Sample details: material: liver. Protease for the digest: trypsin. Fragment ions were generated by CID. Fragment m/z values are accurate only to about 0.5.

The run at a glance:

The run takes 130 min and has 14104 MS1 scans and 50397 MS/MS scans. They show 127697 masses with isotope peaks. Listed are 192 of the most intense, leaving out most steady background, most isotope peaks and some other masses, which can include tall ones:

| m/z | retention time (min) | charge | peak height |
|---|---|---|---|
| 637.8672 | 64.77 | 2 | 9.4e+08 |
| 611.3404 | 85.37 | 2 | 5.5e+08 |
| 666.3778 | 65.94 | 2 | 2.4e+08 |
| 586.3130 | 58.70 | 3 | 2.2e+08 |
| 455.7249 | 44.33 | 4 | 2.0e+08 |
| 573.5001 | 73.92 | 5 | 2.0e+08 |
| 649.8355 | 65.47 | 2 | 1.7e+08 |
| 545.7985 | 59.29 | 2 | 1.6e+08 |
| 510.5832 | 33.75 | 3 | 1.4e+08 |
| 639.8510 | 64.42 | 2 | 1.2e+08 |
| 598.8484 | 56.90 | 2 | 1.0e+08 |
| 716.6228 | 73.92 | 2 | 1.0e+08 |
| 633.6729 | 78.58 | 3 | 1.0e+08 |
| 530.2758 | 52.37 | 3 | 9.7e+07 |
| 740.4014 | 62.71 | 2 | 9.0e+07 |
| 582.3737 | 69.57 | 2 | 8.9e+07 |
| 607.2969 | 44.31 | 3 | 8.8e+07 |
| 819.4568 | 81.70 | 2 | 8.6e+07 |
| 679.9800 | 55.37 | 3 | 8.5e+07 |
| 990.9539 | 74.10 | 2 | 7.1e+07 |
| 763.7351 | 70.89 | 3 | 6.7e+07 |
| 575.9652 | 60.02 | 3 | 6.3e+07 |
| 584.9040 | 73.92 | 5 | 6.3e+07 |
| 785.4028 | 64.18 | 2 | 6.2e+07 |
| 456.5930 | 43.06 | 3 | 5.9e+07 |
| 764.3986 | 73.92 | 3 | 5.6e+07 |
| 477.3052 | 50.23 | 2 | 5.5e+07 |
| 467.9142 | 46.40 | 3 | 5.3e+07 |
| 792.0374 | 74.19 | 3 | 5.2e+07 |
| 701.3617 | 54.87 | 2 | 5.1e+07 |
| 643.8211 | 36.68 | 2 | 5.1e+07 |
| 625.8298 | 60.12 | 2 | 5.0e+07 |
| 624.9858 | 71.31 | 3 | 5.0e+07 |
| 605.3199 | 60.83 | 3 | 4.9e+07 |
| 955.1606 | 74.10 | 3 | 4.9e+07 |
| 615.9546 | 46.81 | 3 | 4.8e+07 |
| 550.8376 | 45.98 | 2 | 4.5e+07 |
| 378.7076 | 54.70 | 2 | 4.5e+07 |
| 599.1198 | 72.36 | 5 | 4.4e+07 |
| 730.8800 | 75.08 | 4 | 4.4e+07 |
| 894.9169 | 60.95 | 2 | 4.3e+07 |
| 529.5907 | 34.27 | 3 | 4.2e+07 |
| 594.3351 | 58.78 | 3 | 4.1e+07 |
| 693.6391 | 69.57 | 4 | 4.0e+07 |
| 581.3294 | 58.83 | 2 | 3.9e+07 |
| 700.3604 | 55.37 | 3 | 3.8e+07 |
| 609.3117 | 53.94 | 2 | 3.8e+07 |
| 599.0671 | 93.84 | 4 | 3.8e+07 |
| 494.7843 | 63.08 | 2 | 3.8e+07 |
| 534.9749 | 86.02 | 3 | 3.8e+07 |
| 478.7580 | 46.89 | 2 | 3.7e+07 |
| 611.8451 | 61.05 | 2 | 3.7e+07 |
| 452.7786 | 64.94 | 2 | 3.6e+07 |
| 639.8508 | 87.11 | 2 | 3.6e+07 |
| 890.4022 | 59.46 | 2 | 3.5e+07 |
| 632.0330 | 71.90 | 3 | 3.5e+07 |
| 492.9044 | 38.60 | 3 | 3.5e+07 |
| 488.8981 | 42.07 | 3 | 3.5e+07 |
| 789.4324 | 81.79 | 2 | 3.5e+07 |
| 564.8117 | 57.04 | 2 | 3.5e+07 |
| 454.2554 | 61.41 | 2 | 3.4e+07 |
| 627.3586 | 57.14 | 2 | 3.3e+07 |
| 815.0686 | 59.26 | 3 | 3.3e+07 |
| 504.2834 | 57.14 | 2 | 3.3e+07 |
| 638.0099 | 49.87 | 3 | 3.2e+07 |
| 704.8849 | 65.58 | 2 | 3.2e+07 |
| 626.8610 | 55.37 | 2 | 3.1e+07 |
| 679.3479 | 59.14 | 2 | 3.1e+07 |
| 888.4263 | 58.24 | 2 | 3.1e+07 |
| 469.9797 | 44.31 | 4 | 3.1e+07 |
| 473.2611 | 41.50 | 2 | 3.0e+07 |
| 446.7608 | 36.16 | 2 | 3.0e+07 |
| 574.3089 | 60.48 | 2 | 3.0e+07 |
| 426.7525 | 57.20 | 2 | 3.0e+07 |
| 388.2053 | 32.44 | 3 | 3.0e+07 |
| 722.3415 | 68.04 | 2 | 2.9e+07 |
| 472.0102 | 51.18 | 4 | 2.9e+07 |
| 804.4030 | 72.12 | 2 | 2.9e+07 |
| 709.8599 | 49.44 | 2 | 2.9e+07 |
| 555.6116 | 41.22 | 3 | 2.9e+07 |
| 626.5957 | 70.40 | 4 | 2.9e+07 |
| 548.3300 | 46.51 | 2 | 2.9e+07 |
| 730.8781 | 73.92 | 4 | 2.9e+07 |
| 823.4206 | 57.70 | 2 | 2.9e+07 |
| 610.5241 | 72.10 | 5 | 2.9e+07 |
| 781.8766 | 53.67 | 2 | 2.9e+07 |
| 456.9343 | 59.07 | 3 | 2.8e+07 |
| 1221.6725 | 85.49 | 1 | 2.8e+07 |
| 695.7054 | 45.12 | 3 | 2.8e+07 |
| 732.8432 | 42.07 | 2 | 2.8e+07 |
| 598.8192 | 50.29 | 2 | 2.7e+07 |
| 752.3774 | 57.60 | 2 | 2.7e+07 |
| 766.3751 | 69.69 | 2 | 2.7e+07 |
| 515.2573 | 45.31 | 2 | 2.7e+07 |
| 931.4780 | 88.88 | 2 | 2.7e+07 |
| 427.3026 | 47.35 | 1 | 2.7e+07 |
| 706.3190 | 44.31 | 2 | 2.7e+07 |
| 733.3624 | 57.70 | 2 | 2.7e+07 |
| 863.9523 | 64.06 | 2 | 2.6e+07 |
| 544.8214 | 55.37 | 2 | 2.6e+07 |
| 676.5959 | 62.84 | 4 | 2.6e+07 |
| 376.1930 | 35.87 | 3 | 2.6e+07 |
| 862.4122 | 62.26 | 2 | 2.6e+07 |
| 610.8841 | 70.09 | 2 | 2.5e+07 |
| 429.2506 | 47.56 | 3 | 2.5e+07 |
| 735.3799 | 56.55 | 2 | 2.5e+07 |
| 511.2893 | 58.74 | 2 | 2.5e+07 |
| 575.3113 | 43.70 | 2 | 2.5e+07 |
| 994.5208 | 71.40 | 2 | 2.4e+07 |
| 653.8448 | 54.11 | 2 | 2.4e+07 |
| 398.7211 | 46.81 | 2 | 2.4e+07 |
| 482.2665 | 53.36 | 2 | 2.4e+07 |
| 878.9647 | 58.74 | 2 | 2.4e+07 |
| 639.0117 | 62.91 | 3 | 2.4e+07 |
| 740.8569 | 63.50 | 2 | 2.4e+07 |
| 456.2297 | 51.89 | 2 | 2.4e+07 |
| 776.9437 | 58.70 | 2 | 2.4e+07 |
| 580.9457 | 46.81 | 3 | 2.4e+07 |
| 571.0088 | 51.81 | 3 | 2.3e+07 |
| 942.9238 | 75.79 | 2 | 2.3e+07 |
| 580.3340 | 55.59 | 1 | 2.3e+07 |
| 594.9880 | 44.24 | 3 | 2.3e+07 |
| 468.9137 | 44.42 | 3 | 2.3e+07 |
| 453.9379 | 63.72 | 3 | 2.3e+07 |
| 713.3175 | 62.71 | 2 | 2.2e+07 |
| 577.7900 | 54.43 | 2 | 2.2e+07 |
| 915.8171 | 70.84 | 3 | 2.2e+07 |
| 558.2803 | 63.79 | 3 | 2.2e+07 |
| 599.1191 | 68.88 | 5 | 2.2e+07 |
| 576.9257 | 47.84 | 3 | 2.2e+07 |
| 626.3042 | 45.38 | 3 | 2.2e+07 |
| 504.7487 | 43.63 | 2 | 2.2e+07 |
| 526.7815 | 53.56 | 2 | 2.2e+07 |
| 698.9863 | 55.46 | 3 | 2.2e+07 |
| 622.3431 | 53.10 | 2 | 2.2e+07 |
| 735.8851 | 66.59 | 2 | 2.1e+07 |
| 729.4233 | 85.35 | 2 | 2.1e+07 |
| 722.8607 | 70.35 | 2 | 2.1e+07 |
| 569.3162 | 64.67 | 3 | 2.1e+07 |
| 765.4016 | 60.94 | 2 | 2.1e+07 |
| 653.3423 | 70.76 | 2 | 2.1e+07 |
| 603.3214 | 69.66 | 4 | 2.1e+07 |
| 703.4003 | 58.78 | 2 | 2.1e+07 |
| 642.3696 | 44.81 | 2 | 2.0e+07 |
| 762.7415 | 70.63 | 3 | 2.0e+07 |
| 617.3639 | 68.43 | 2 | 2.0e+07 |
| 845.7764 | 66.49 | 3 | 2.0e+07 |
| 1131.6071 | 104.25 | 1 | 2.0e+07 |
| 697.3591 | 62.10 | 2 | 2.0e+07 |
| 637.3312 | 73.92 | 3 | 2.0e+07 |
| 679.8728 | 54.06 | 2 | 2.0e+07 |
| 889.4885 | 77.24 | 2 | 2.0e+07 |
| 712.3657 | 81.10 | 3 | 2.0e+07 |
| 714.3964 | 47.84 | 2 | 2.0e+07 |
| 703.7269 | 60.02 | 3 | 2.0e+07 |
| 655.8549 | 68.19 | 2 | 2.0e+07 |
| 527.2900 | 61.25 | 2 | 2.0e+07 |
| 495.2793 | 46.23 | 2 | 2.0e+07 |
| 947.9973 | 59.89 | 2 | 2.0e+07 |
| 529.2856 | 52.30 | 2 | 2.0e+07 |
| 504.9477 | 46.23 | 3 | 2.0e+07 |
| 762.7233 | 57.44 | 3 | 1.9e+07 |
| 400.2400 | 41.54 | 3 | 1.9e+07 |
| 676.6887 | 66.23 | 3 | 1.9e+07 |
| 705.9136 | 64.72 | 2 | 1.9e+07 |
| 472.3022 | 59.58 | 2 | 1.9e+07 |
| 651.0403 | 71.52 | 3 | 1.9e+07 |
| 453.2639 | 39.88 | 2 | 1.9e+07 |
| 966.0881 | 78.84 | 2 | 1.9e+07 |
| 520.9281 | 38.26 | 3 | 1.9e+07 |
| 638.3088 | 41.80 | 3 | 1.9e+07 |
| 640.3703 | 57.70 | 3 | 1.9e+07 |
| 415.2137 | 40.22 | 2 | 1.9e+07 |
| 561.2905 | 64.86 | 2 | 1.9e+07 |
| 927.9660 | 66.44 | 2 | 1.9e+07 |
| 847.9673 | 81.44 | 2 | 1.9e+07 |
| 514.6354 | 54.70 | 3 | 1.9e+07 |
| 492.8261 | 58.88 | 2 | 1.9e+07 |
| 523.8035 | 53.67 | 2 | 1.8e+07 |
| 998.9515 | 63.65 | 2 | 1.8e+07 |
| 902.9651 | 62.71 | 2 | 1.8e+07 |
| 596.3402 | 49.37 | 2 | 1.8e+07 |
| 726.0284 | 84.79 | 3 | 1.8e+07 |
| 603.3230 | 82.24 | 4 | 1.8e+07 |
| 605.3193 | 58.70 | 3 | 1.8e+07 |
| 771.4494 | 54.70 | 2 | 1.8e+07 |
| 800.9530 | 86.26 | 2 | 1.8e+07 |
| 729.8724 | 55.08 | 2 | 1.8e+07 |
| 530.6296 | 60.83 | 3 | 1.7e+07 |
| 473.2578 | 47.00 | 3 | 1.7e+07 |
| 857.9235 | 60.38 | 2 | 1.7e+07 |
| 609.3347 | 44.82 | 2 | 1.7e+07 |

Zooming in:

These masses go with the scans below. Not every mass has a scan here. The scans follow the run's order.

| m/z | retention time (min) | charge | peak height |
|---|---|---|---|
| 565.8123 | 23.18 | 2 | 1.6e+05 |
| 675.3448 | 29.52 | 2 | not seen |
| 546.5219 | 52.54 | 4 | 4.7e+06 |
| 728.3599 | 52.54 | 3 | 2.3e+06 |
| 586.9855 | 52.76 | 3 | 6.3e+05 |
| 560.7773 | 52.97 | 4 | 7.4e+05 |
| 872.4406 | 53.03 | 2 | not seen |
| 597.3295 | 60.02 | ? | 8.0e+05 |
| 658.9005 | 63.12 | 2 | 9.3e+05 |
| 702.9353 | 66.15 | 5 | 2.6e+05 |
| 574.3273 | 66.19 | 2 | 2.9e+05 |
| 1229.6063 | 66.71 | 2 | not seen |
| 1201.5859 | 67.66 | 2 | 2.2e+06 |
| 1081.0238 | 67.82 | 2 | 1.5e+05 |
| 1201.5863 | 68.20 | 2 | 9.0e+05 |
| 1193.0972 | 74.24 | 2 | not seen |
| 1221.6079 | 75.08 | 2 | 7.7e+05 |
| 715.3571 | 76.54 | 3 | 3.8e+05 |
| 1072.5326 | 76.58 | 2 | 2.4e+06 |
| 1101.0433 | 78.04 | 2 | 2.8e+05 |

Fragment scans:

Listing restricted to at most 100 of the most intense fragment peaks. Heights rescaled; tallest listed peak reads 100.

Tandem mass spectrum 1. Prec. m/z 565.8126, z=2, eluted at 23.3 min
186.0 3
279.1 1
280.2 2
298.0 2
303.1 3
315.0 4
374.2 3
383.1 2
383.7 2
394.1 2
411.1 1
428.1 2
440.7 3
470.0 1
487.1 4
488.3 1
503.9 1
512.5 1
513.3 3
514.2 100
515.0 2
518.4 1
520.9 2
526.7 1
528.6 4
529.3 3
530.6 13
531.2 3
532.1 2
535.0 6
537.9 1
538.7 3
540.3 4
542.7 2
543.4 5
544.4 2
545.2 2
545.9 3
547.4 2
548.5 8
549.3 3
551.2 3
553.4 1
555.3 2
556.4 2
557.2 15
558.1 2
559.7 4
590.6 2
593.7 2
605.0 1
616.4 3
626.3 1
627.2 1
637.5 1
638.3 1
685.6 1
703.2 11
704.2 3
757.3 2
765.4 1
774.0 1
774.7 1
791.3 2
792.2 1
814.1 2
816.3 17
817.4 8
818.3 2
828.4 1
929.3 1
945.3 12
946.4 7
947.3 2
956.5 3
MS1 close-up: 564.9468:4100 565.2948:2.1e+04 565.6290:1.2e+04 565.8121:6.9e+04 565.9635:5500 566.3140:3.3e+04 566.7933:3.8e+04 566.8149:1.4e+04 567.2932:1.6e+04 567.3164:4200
Peptide: [Carbamidomethyl]-KELSEIAQR (80%); else K[Carbamidomethyl]ELSEIAQR (10%)
Same sequence; the site is what is uncertain.
Fragment matches (top candidate):
186.0 → b1
298.0 → b2-NH3
303.1 → y2
315.0 → b2
374.2 → y3
428.1 → b3
703.2 → y6
704.2 → y6+i
757.3 → b6
816.3 → y7
817.4 → y7+i
945.3 → y8
946.4 → y8+i
956.5 → b8

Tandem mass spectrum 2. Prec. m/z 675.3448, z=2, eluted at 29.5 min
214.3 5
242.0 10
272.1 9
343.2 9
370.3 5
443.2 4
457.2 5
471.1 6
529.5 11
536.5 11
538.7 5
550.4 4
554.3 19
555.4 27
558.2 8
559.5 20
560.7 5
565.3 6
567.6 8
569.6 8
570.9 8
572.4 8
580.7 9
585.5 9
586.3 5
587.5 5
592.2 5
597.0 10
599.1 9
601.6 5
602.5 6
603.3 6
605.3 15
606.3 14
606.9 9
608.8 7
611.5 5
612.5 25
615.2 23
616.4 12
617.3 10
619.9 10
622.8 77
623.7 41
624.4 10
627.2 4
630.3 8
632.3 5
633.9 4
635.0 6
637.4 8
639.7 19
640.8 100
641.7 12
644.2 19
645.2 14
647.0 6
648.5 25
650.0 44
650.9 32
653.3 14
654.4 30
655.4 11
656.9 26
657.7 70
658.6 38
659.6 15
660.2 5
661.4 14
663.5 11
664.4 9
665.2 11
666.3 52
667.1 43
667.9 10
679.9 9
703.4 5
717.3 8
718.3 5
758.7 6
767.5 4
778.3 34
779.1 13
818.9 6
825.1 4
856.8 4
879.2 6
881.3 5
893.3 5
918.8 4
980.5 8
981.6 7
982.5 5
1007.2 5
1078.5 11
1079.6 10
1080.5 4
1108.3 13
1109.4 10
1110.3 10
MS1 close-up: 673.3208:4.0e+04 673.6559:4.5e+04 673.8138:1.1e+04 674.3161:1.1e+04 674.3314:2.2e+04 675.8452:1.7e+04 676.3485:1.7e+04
Peptide: [Carbamidomethyl]-ALQTTYGTNAPR (60%); else anything else (40%)
Fragment matches:
242.0 → b2
272.1 → y2
343.2 → y3
370.3 → b3
443.2 → a4
457.2 → y4
471.1 → b4
554.3 → b5-H2O
558.2 → y5
572.4 → b5
615.2 → y6
616.4 → y6+i
666.3 → precursor-H2O^2
717.3 → b6-H2O
778.3 → y7
779.1 → y7+i
893.3 → b8
980.5 → y9
1078.5 → b10

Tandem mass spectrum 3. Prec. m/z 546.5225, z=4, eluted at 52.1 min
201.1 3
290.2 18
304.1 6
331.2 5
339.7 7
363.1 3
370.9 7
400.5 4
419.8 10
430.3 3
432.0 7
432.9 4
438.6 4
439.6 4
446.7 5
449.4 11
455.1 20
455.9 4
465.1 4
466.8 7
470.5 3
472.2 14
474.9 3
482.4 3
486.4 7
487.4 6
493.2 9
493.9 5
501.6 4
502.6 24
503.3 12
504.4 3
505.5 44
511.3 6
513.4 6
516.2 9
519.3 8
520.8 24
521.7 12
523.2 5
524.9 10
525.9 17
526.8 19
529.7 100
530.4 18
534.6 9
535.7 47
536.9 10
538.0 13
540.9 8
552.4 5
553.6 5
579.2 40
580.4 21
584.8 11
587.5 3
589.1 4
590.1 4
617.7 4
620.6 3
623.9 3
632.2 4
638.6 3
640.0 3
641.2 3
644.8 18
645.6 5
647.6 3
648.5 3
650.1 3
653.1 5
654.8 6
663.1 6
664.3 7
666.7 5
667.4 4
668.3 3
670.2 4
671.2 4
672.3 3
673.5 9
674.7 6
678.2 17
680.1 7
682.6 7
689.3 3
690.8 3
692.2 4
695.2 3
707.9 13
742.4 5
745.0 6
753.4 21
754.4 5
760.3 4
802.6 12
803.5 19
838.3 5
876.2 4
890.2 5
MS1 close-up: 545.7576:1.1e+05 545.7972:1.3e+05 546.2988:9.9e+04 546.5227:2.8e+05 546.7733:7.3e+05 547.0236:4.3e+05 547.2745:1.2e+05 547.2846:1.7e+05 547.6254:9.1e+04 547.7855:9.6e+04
Peptide: RDPLHEELLGQGC[Carbamidomethyl]VFQER (99%)
Fragment matches:
290.2 → y4^2
304.1 → y2
419.8 → y6^2
449.4 → b12^3
482.4 → b4
535.7 → b14^3
540.9 → y9^2
579.2 → y4
584.8 → b15^3
644.8 → b11^2 or y11-H2O^2
673.5 → b12^2
678.2 → y5
753.4 → b13^2

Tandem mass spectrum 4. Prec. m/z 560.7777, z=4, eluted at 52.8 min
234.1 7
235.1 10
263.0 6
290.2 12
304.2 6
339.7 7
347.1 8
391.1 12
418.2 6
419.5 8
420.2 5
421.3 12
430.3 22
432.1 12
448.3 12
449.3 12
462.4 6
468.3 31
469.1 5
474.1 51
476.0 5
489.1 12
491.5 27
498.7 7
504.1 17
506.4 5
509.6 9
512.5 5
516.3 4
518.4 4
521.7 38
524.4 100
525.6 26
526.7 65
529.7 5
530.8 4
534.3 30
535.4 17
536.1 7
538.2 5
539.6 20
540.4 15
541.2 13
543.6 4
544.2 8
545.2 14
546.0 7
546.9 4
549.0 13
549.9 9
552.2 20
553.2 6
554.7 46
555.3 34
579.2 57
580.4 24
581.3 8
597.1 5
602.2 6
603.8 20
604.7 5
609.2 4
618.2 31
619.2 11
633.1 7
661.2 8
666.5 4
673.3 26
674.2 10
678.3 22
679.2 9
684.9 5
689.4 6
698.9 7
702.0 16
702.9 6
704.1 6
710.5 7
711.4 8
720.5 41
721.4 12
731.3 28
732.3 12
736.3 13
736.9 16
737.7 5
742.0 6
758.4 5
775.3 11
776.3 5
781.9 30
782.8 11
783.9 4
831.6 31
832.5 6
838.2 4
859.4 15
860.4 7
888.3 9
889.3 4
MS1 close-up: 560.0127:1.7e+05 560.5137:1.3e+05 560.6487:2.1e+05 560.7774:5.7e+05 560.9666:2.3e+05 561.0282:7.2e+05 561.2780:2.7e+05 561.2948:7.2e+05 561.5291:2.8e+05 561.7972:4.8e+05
Peptide: [Carbamidomethyl]-RDPLHEELLGQGC[Carbamidomethyl]VFQER (45%); else RDPLH[Carbamidomethyl]EELLGQGC[Carbamidomethyl]VFQER (5%); else anything else (50%)
Same sequence; the site is what is uncertain.
Fragment matches (top candidate):
304.2 → y2
432.1 → y3
448.3 → y7^2
521.7 → b13^3
524.4 → b8^2
554.7 → b14^3
579.2 → y4
580.4 → y4+i
673.3 → b11^2
678.3 → y5
679.2 → y5+i
702.0 → b12^2
781.9 → b13^2
831.6 → b14^2
838.2 → y6

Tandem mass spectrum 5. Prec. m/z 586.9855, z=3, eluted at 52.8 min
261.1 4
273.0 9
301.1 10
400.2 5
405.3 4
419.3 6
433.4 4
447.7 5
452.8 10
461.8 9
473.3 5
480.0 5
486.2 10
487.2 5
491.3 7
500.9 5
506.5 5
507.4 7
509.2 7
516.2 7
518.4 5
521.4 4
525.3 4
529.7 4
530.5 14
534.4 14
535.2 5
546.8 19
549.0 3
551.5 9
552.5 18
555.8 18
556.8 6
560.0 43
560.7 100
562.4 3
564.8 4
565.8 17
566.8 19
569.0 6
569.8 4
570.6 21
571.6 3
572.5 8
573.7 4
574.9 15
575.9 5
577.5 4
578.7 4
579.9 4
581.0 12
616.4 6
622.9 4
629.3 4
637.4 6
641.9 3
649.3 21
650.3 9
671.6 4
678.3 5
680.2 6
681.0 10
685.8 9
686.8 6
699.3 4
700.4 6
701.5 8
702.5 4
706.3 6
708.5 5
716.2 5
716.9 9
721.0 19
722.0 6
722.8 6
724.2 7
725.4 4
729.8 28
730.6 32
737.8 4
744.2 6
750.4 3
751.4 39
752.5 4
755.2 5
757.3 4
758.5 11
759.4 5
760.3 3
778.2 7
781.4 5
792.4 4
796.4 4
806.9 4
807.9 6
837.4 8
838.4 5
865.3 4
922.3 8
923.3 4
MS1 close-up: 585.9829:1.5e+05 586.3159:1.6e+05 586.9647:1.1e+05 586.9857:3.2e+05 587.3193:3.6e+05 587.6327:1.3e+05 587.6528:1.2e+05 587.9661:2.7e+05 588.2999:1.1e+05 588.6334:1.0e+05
Peptide: [Carbamidomethyl]-GWVKPVIGSEYPLEK (60%); else anything else (40%)
Fragment matches:
273.0 → a2
301.1 → b2
400.2 → b3
452.8 → y8-H2O^2
461.8 → y8^2
486.2 → y4
546.8 → b10-H2O^2
555.8 → b10^2
581.0 → precursor-H2O^3
649.3 → y5
650.3 → y5+i
685.8 → b12^2
721.0 → y13-H2O^2
729.8 → y13^2
837.4 → b7
838.4 → b7+i
865.3 → y7
922.3 → y8
923.3 → y8+i

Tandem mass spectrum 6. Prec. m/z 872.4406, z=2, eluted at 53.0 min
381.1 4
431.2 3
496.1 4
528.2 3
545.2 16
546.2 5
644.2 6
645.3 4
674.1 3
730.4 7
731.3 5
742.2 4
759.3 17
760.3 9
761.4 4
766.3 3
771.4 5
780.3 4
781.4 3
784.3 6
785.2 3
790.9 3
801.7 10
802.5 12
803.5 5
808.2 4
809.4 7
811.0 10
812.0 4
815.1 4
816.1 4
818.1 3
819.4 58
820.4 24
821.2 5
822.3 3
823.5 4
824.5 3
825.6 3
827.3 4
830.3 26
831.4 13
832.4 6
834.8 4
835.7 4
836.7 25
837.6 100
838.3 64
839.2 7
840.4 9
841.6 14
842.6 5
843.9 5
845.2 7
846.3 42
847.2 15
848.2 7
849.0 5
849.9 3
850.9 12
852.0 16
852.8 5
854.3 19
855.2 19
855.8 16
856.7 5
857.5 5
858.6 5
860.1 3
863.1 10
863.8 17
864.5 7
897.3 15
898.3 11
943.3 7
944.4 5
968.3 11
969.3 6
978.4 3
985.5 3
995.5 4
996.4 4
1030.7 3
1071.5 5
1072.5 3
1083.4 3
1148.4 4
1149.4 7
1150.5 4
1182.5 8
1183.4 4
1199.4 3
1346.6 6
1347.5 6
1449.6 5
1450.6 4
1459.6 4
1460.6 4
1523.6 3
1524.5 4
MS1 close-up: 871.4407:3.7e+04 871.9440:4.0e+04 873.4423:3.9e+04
Peptide: [Carbamidomethyl]-QVIDC[Carbamidomethyl]QLADVNNLGK (65%); else anything else (35%)
Fragment matches:
381.1 → b3-NH3
431.2 → y4
496.1 → b4-NH3
528.2 → y5-NH3
545.2 → y5
546.2 → y5+i
644.2 → y6
759.3 → y7
760.3 → y7+i
784.3 → b6-NH3
785.2 → b6-NH3+i
830.3 → y8
831.4 → y8+i
897.3 → b7-NH3
898.3 → b7-NH3+i
943.3 → y9
944.4 → y9+i
968.3 → b8-NH3
969.3 → b8-NH3+i
985.5 → b8
1071.5 → y10
1083.4 → b9-NH3
1182.5 → b10-NH3
1183.4 → b10-NH3+i
1199.4 → b10
1346.6 → y12
1347.5 → y12+i
1459.6 → y13
1460.6 → y13+i
1523.6 → b13-NH3

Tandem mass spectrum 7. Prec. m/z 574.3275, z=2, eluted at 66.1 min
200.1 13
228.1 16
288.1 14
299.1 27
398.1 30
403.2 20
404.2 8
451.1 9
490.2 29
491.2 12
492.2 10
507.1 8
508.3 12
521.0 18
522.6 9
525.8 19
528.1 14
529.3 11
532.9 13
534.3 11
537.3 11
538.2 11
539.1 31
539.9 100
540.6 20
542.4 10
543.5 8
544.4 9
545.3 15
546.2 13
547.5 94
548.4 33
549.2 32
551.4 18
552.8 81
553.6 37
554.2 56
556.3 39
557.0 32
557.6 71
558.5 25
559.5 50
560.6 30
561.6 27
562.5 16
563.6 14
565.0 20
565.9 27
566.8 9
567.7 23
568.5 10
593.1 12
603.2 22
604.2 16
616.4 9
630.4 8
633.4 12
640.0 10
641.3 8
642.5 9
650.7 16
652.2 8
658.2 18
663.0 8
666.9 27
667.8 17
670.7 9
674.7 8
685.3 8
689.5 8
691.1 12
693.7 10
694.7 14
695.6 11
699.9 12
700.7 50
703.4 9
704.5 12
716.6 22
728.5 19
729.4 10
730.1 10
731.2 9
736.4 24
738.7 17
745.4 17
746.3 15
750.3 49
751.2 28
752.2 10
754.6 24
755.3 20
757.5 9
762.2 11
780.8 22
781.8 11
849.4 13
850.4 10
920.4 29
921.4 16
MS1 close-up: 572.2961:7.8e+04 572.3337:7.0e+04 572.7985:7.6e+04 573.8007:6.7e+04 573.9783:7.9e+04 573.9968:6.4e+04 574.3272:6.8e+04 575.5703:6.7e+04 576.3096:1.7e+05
Peptide: [Carbamidomethyl]-GLAVFISDIR (35%); else anything else (65%)
Fragment matches:
200.1 → a2
228.1 → b2
288.1 → y2
299.1 → b3
398.1 → b4
403.2 → y3
490.2 → y4
491.2 → y4+i
545.3 → b5
603.2 → y5
658.2 → b6
745.4 → b7
750.3 → y6
751.2 → y6+i
849.4 → y7
920.4 → y8
921.4 → y8+i

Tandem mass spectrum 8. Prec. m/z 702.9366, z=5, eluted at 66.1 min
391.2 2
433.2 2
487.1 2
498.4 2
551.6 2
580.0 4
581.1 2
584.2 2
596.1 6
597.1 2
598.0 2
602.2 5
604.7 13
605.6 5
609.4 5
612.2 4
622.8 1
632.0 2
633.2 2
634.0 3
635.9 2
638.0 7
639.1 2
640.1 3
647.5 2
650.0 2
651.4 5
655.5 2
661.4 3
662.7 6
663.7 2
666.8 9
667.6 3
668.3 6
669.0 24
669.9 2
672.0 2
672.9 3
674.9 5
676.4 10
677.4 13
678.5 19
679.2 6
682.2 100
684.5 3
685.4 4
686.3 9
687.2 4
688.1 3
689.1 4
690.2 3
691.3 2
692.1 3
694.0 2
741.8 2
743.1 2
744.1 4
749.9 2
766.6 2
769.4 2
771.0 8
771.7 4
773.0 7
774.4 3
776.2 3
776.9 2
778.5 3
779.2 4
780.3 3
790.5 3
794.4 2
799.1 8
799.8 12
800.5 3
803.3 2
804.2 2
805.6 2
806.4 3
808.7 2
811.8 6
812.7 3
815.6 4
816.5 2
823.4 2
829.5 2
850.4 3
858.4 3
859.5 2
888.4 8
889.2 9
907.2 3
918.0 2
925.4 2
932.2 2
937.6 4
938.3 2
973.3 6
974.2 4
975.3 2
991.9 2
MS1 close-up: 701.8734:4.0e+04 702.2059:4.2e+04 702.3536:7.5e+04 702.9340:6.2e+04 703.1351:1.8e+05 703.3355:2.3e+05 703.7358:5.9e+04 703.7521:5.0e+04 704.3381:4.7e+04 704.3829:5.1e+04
Peptide: [Carbamidomethyl]-LVLPGGIDTHTHMQFPFMGSQSVDDFYQGTK (30%); else anything else (70%)
Fragment matches:
433.2 → y4
858.4 → y7
859.5 → y7+i

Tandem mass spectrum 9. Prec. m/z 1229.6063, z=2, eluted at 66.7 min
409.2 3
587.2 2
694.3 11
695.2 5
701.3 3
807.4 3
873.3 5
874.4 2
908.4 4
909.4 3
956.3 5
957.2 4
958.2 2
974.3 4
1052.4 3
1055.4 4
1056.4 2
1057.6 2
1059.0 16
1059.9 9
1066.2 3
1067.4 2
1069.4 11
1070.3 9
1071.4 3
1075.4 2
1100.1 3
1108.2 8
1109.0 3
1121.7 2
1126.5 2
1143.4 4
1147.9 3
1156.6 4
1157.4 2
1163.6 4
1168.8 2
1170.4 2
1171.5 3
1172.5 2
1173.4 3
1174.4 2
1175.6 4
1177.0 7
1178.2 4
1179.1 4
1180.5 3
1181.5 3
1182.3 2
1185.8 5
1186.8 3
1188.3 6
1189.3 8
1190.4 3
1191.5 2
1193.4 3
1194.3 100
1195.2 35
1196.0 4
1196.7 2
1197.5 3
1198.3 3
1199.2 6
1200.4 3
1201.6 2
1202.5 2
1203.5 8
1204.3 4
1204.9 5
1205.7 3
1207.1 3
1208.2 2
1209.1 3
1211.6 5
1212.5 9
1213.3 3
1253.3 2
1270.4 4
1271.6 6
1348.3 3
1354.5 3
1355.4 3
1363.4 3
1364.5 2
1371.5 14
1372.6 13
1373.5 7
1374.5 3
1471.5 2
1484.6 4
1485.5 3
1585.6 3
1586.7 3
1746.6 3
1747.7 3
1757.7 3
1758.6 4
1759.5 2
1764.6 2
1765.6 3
Peptide: [Carbamidomethyl]-SVTELNGDTITNTM[Oxidation]TLGDIVYK (70%); else anything else (30%)
Fragment matches:
409.2 → y3
587.2 → b5
694.3 → y6
695.2 → y6+i
701.3 → b6
807.4 → y7
873.3 → b8
874.4 → b8+i
908.4 → y8
956.3 → b9-H2O
974.3 → b9
1055.4 → y9
1056.4 → y9+i
1069.4 → b10-H2O
1156.6 → y10
1170.4 → b11-H2O
1171.5 → b11-NH3
1172.5 → b11-NH3+i
1270.4 → y11
1354.5 → y12-NH3
1355.4 → y12-NH3+i
1371.5 → y12
1372.6 → y12+i
1484.6 → y13
1485.5 → y13+i
1746.6 → b16-H2O
1747.7 → b16-NH3
1757.7 → y16
1758.6 → y16+i
1764.6 → b16
1765.6 → b16+i

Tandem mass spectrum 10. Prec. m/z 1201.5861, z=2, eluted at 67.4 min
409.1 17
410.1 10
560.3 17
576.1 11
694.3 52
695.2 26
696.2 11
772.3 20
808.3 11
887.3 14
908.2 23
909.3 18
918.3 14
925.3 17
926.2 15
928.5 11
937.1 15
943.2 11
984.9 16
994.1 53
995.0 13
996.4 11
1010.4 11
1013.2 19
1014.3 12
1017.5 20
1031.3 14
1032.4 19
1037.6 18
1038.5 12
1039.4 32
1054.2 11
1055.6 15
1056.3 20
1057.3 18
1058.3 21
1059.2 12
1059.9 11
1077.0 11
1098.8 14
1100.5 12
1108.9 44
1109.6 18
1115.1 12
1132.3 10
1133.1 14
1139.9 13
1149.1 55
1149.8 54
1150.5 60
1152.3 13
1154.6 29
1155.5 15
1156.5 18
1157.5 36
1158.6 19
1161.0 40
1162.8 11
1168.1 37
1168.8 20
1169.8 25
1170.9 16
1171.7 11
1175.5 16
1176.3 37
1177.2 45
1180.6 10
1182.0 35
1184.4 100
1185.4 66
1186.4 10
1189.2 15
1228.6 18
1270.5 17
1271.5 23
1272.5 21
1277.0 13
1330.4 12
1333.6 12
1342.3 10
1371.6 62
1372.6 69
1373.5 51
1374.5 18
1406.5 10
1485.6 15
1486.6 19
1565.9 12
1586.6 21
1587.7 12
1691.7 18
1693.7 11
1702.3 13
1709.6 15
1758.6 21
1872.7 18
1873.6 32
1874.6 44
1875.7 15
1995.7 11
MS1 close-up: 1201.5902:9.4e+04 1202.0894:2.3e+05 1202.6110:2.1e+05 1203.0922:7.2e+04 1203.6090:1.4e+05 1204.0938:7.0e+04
Peptide: SVTELN[Deamidated]GDTITNTM[Oxidation]TLGDIVYK (70%); else anything else (30%)
Fragment matches:
409.1 → y3
694.3 → y6
695.2 → y6+i
908.2 → y8
918.3 → b9
937.1 → y17^2
1031.3 → b10
1055.6 → y9
1108.9 → y20^2
1132.3 → b11
1156.5 → y10
1270.5 → y11
1330.4 → b13-NH3
1371.6 → y12
1691.7 → b16-NH3
1872.7 → y17

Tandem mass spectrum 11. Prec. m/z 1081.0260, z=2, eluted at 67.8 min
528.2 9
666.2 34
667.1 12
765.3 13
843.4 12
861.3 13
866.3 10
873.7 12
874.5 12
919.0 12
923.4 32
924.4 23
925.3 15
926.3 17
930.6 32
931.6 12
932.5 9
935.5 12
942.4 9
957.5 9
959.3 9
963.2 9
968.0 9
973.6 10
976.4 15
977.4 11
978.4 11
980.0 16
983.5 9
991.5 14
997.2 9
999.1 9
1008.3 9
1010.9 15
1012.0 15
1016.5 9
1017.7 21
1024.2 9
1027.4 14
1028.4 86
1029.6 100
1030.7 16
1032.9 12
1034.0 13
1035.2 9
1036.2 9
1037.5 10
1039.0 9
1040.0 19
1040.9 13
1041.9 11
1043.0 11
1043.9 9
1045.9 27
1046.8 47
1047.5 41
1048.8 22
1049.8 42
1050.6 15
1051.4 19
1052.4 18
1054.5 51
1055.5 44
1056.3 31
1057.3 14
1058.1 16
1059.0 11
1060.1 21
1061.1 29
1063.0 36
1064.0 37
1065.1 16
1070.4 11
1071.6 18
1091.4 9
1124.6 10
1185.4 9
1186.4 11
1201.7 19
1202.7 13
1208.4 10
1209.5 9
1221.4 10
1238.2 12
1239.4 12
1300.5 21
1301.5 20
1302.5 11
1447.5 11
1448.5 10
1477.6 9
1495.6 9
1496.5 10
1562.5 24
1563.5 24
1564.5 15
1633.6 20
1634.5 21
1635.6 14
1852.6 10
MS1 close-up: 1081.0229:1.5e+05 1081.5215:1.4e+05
Peptide: TTVLLADM[Oxidation]N[Deamidated]DFGTVNEIYK (95%)
Fragment matches:
528.2 → b5
666.2 → y5
667.1 → y5+i
765.3 → y6
843.4 → b8-H2O
861.3 → b8
866.3 → y7
923.4 → y8
924.4 → y8+i
930.6 → y16^2
976.4 → b9
977.4 → b9+i
980.0 → y17^2
1070.4 → y9
1091.4 → b10
1185.4 → y10
1221.4 → b11-NH3
1300.5 → y11
1301.5 → y11+i
1447.5 → y12
1448.5 → y12+i
1477.6 → b14-H2O
1495.6 → b14
1496.5 → b14+i
1562.5 → y13
1563.5 → y13+i
1633.6 → y14
1634.5 → y14+i

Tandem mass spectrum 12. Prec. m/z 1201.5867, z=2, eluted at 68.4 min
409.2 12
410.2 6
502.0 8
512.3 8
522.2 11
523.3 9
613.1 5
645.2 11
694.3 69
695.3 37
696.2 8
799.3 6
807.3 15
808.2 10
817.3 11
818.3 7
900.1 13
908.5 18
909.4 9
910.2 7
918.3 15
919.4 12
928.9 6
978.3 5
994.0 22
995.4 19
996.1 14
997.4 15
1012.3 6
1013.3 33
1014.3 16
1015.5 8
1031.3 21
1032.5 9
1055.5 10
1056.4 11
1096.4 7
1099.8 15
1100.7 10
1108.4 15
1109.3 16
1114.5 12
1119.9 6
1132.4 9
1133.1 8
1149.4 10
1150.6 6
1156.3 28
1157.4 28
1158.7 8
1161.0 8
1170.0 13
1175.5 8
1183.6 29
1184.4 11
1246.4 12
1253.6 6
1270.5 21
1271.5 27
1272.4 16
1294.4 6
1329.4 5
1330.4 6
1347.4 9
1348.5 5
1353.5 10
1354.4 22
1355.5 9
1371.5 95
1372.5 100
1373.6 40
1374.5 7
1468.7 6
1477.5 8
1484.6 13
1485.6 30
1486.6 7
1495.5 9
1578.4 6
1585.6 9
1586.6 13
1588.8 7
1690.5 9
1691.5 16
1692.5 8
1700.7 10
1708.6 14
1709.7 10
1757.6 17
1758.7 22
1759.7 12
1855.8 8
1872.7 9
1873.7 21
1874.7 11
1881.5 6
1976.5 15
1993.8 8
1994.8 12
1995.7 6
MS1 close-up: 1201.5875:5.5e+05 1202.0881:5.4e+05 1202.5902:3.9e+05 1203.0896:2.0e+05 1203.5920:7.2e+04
Peptide: SVTELN[Deamidated]GDTITNTM[Oxidation]TLGDIVYK (98%)
Fragment matches:
409.2 → y3
502.0 → a5
512.3 → b5-H2O
522.2 → y4
645.2 → b6
694.3 → y6
695.3 → y6+i
799.3 → b8-H2O
807.3 → y7
808.2 → y7+i
817.3 → b8
818.3 → b8+i
900.1 → b9-H2O
908.5 → y8
909.4 → y8+i
918.3 → b9
1013.3 → b10-H2O
1031.3 → b10
1032.5 → b10+i
1055.5 → y9
1108.4 → y20^2
1114.5 → b11-H2O
1132.4 → b11
1156.3 → y10
1246.4 → b12
1253.6 → y11-NH3
1270.5 → y11
1329.4 → b13-H2O
1330.4 → b13-NH3
1347.4 → b13
1348.5 → b13+i
1353.5 → y12-H2O
1354.4 → y12-NH3
1355.5 → y12-NH3+i
1371.5 → y12
1372.5 → y12+i
1477.5 → b14-NH3
1484.6 → y13
1578.4 → b15-NH3
1585.6 → y14
1690.5 → b16-H2O
1691.5 → b16-NH3
1692.5 → b16-NH3+i
1700.7 → y15
1708.6 → b16
1709.7 → b16+i
1757.6 → y16
1758.7 → y16+i
1855.8 → y17-NH3
1872.7 → y17
1993.8 → b19

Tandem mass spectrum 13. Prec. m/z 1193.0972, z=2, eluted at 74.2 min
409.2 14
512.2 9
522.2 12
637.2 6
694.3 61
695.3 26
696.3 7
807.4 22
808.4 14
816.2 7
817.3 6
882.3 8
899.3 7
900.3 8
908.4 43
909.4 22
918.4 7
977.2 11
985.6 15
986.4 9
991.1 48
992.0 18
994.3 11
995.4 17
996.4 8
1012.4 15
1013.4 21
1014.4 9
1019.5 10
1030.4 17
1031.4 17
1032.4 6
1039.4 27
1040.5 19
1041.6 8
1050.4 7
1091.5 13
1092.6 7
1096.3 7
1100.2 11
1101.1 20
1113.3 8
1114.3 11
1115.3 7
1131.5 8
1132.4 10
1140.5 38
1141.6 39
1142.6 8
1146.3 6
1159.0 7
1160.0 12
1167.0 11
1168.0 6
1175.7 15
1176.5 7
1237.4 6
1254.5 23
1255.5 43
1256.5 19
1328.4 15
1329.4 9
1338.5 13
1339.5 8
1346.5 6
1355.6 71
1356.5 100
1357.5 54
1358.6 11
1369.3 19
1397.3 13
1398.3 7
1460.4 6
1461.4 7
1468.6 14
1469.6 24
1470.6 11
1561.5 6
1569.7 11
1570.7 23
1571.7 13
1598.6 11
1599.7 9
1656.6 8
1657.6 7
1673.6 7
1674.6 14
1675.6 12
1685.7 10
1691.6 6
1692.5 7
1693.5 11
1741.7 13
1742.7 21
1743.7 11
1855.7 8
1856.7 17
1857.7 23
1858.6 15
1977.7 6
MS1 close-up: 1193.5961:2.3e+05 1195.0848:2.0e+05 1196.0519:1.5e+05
Relative to scan 12, this peptide measures about 16.98 Da lighter. The peaks in common include that scan's y3, y4, y6, y7 and y8. Shifted by that mass, divided by the ion's charge: scan 12's y20^2 to 1100.2.
Peptide: SVTELNGDTITNTMTLGDIVYK (99%)
Fragment matches:
409.2 → y3
512.2 → b5-H2O
522.2 → y4
637.2 → y5
694.3 → y6
695.3 → y6+i
807.4 → y7
808.4 → y7+i
816.2 → b8
899.3 → b9-H2O
900.3 → b9-NH3
908.4 → y8
909.4 → y8+i
1012.4 → b10-H2O
1013.4 → b10-NH3
1014.4 → b10-NH3+i
1030.4 → b10
1039.4 → y9
1040.5 → y9+i
1100.2 → y20^2
1114.3 → b11-NH3
1115.3 → b11-NH3+i
1131.5 → b11
1140.5 → y10
1237.4 → y11-NH3
1254.5 → y11
1346.5 → b13
1355.6 → y12
1468.6 → y13
1561.5 → b15-NH3
1569.7 → y14
1673.6 → b16-H2O
1741.7 → y16

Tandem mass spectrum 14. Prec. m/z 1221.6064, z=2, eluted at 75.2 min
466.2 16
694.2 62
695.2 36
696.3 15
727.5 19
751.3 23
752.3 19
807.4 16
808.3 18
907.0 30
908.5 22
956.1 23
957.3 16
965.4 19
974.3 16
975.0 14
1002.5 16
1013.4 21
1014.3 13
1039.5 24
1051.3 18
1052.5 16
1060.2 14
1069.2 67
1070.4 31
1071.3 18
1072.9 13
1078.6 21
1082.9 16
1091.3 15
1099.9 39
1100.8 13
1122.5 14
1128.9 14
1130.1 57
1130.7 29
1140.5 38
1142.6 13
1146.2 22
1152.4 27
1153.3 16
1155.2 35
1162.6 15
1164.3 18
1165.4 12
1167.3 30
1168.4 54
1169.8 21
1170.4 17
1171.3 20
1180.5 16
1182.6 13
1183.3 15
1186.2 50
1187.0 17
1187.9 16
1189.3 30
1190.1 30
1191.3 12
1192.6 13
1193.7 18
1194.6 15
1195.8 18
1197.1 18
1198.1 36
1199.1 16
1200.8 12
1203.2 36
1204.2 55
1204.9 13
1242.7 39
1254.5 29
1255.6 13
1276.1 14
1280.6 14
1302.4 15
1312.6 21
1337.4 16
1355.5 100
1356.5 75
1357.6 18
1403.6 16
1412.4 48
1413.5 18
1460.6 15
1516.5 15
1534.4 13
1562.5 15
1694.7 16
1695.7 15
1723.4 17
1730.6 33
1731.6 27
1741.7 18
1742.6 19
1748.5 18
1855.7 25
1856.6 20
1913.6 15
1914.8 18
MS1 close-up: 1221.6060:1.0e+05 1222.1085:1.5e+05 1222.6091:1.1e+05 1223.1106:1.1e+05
Against scan 13, the neutral mass is about 57.02 Da heavier. Shared peaks include that scan's y7, y8, y9, y10, y11, y12, y16 and y20^2. Shifted by that mass: scan 13's b13 to 1403.6.
Peptide: [Carbamidomethyl]-SVTELNGDTITNTMTLGDIVYK (55%); else anything else (45%)
Fragment matches:
694.2 → y6
695.2 → y6+i
807.4 → y7
908.5 → y8
974.3 → b9
1039.5 → y9
1099.9 → y20^2
1122.5 → y10-H2O
1140.5 → y10
1170.4 → b11-H2O
1254.5 → y11
1255.6 → y11+i
1302.4 → b12
1355.5 → y12
1356.5 → y12+i
1403.6 → b13
1516.5 → b14-H2O
1534.4 → b14
1741.7 → y16
1742.6 → y16+i
1855.7 → y17
1856.6 → y17+i

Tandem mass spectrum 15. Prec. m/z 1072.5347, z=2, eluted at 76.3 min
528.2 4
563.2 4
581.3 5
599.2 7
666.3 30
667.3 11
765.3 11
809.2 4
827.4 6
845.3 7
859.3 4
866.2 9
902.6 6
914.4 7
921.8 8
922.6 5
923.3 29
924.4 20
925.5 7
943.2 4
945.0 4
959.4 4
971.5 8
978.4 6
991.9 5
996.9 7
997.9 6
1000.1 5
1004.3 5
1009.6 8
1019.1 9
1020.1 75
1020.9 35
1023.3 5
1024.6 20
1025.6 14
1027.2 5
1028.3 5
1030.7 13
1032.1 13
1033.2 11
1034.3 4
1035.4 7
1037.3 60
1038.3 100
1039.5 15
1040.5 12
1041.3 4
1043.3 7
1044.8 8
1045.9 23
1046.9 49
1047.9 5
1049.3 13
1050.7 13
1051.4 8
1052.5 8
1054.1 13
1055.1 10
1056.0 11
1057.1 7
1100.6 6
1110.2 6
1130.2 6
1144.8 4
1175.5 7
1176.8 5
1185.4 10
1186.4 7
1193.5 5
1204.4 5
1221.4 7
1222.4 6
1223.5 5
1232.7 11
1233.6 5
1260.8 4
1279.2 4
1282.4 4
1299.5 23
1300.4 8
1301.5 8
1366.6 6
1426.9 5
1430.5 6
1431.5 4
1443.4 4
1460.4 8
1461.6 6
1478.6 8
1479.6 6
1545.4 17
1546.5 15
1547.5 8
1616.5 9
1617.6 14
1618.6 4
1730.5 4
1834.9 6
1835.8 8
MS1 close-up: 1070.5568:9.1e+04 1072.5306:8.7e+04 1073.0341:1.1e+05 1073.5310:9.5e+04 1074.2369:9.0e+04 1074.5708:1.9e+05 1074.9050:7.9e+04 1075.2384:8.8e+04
Against scan 11, the neutral mass is about 16.98 Da lighter. Shared peaks include that scan's b5, y5, y6, y7, y8 and y10. Moved by the same mass: that scan's b9 to 959.4, b14 to 1478.6, y12 to 1430.5, y13 to 1545.4, y14 to 1616.5.
Peptide: TTVLLADMNDFGTVNEIYK (99%)
Fragment matches:
528.2 → b5
581.3 → b6-H2O
599.2 → b6
666.3 → y5
667.3 → y5+i
765.3 → y6
827.4 → b8-H2O
845.3 → b8
866.2 → y7
921.8 → y16^2
923.3 → y8
924.4 → y8+i
959.4 → b9
971.5 → y17^2
1052.5 → y9-H2O
1185.4 → y10
1186.4 → y10+i
1193.5 → a11
1204.4 → b11-NH3
1221.4 → b11
1222.4 → b11+i
1299.5 → y11
1300.4 → y11+i
1430.5 → y12
1431.5 → y12+i
1460.4 → b14-H2O
1478.6 → b14
1479.6 → b14+i
1545.4 → y13
1546.5 → y13+i
1616.5 → y14
1834.9 → b17
1835.8 → b17+i

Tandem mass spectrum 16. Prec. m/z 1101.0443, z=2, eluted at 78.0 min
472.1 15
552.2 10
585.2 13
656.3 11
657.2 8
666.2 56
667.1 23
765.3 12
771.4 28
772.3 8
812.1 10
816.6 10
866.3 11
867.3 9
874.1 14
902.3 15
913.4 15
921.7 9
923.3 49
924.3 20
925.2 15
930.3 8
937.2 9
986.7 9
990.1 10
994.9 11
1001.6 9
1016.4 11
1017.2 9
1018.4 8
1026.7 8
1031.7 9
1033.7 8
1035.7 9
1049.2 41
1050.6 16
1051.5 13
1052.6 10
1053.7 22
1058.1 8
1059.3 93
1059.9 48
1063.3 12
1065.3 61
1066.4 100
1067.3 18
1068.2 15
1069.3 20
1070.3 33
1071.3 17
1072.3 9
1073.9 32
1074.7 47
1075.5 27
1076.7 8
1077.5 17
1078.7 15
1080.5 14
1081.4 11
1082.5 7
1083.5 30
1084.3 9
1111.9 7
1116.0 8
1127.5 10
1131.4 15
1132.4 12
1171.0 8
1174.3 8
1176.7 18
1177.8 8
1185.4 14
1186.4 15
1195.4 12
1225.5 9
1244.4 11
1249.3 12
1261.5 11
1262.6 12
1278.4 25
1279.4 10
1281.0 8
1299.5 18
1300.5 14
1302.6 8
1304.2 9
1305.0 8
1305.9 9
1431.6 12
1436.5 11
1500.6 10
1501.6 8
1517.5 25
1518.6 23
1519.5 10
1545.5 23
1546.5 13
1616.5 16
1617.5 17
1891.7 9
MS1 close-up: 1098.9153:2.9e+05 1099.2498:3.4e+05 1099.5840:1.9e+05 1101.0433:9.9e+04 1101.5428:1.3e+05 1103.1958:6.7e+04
Compared with scan 15, the neutral mass is about 57.02 Da heavier. The peaks in common include that scan's y5, y6, y7, y8, y10, y11, y13 and y14. Moved by the same mass: that scan's b5 to 585.2, b6 to 656.3, b8 to 902.3, b9 to 1016.4, b11 to 1278.4.
Peptide: [Carbamidomethyl]-TTVLLADMNDFGTVNEIYK (75%); else anything else (25%)
Fragment matches:
472.1 → b4
552.2 → y4
585.2 → b5
656.3 → b6
666.2 → y5
667.1 → y5+i
765.3 → y6
771.4 → b7
772.3 → b7+i
866.3 → y7
902.3 → b8
923.3 → y8
924.3 → y8+i
1016.4 → b9
1070.3 → y9
1071.3 → y9+i
1131.4 → b10
1132.4 → b10+i
1185.4 → y10
1261.5 → b11-NH3
1278.4 → b11
1279.4 → b11+i
1299.5 → y11
1300.5 → y11+i
1436.5 → b13
1517.5 → b14-H2O
1545.5 → y13
1546.5 → y13+i
1616.5 → y14
1617.5 → y14+i
1891.7 → b17

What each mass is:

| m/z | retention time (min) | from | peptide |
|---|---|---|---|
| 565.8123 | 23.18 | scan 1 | [Carbamidomethyl]-KELSEIAQR (site uncertain) |
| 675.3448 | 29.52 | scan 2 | [Carbamidomethyl]-ALQTTYGTNAPR (uncertain) |
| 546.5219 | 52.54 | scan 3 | RDPLHEELLGQGC[Carbamidomethyl]VFQER |
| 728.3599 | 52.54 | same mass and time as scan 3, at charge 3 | RDPLHEELLGQGC[Carbamidomethyl]VFQER |
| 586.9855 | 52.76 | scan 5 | [Carbamidomethyl]-GWVKPVIGSEYPLEK (uncertain) |
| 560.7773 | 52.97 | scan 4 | [Carbamidomethyl]-RDPLHEELLGQGC[Carbamidomethyl]VFQER (only a guess) |
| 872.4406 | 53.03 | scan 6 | [Carbamidomethyl]-QVIDC[Carbamidomethyl]QLADVNNLGK (uncertain) |
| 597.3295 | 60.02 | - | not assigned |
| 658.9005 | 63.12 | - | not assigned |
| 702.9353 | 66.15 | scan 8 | [Carbamidomethyl]-LVLPGGIDTHTHMQFPFMGSQSVDDFYQGTK (only a guess) |
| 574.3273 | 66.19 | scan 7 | [Carbamidomethyl]-GLAVFISDIR (only a guess) |
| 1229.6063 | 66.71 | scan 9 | [Carbamidomethyl]-SVTELNGDTITNTM[Oxidation]TLGDIVYK (uncertain) |
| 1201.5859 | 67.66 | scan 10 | SVTELN[Deamidated]GDTITNTM[Oxidation]TLGDIVYK (uncertain) |
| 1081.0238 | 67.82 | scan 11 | TTVLLADM[Oxidation]N[Deamidated]DFGTVNEIYK |
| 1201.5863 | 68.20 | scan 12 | SVTELN[Deamidated]GDTITNTM[Oxidation]TLGDIVYK |
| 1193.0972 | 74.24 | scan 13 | SVTELNGDTITNTMTLGDIVYK |
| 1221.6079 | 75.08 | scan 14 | [Carbamidomethyl]-SVTELNGDTITNTMTLGDIVYK (uncertain) |
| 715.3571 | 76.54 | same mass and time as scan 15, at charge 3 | TTVLLADMNDFGTVNEIYK |
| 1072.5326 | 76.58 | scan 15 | TTVLLADMNDFGTVNEIYK |
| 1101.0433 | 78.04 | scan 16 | [Carbamidomethyl]-TTVLLADMNDFGTVNEIYK (uncertain) |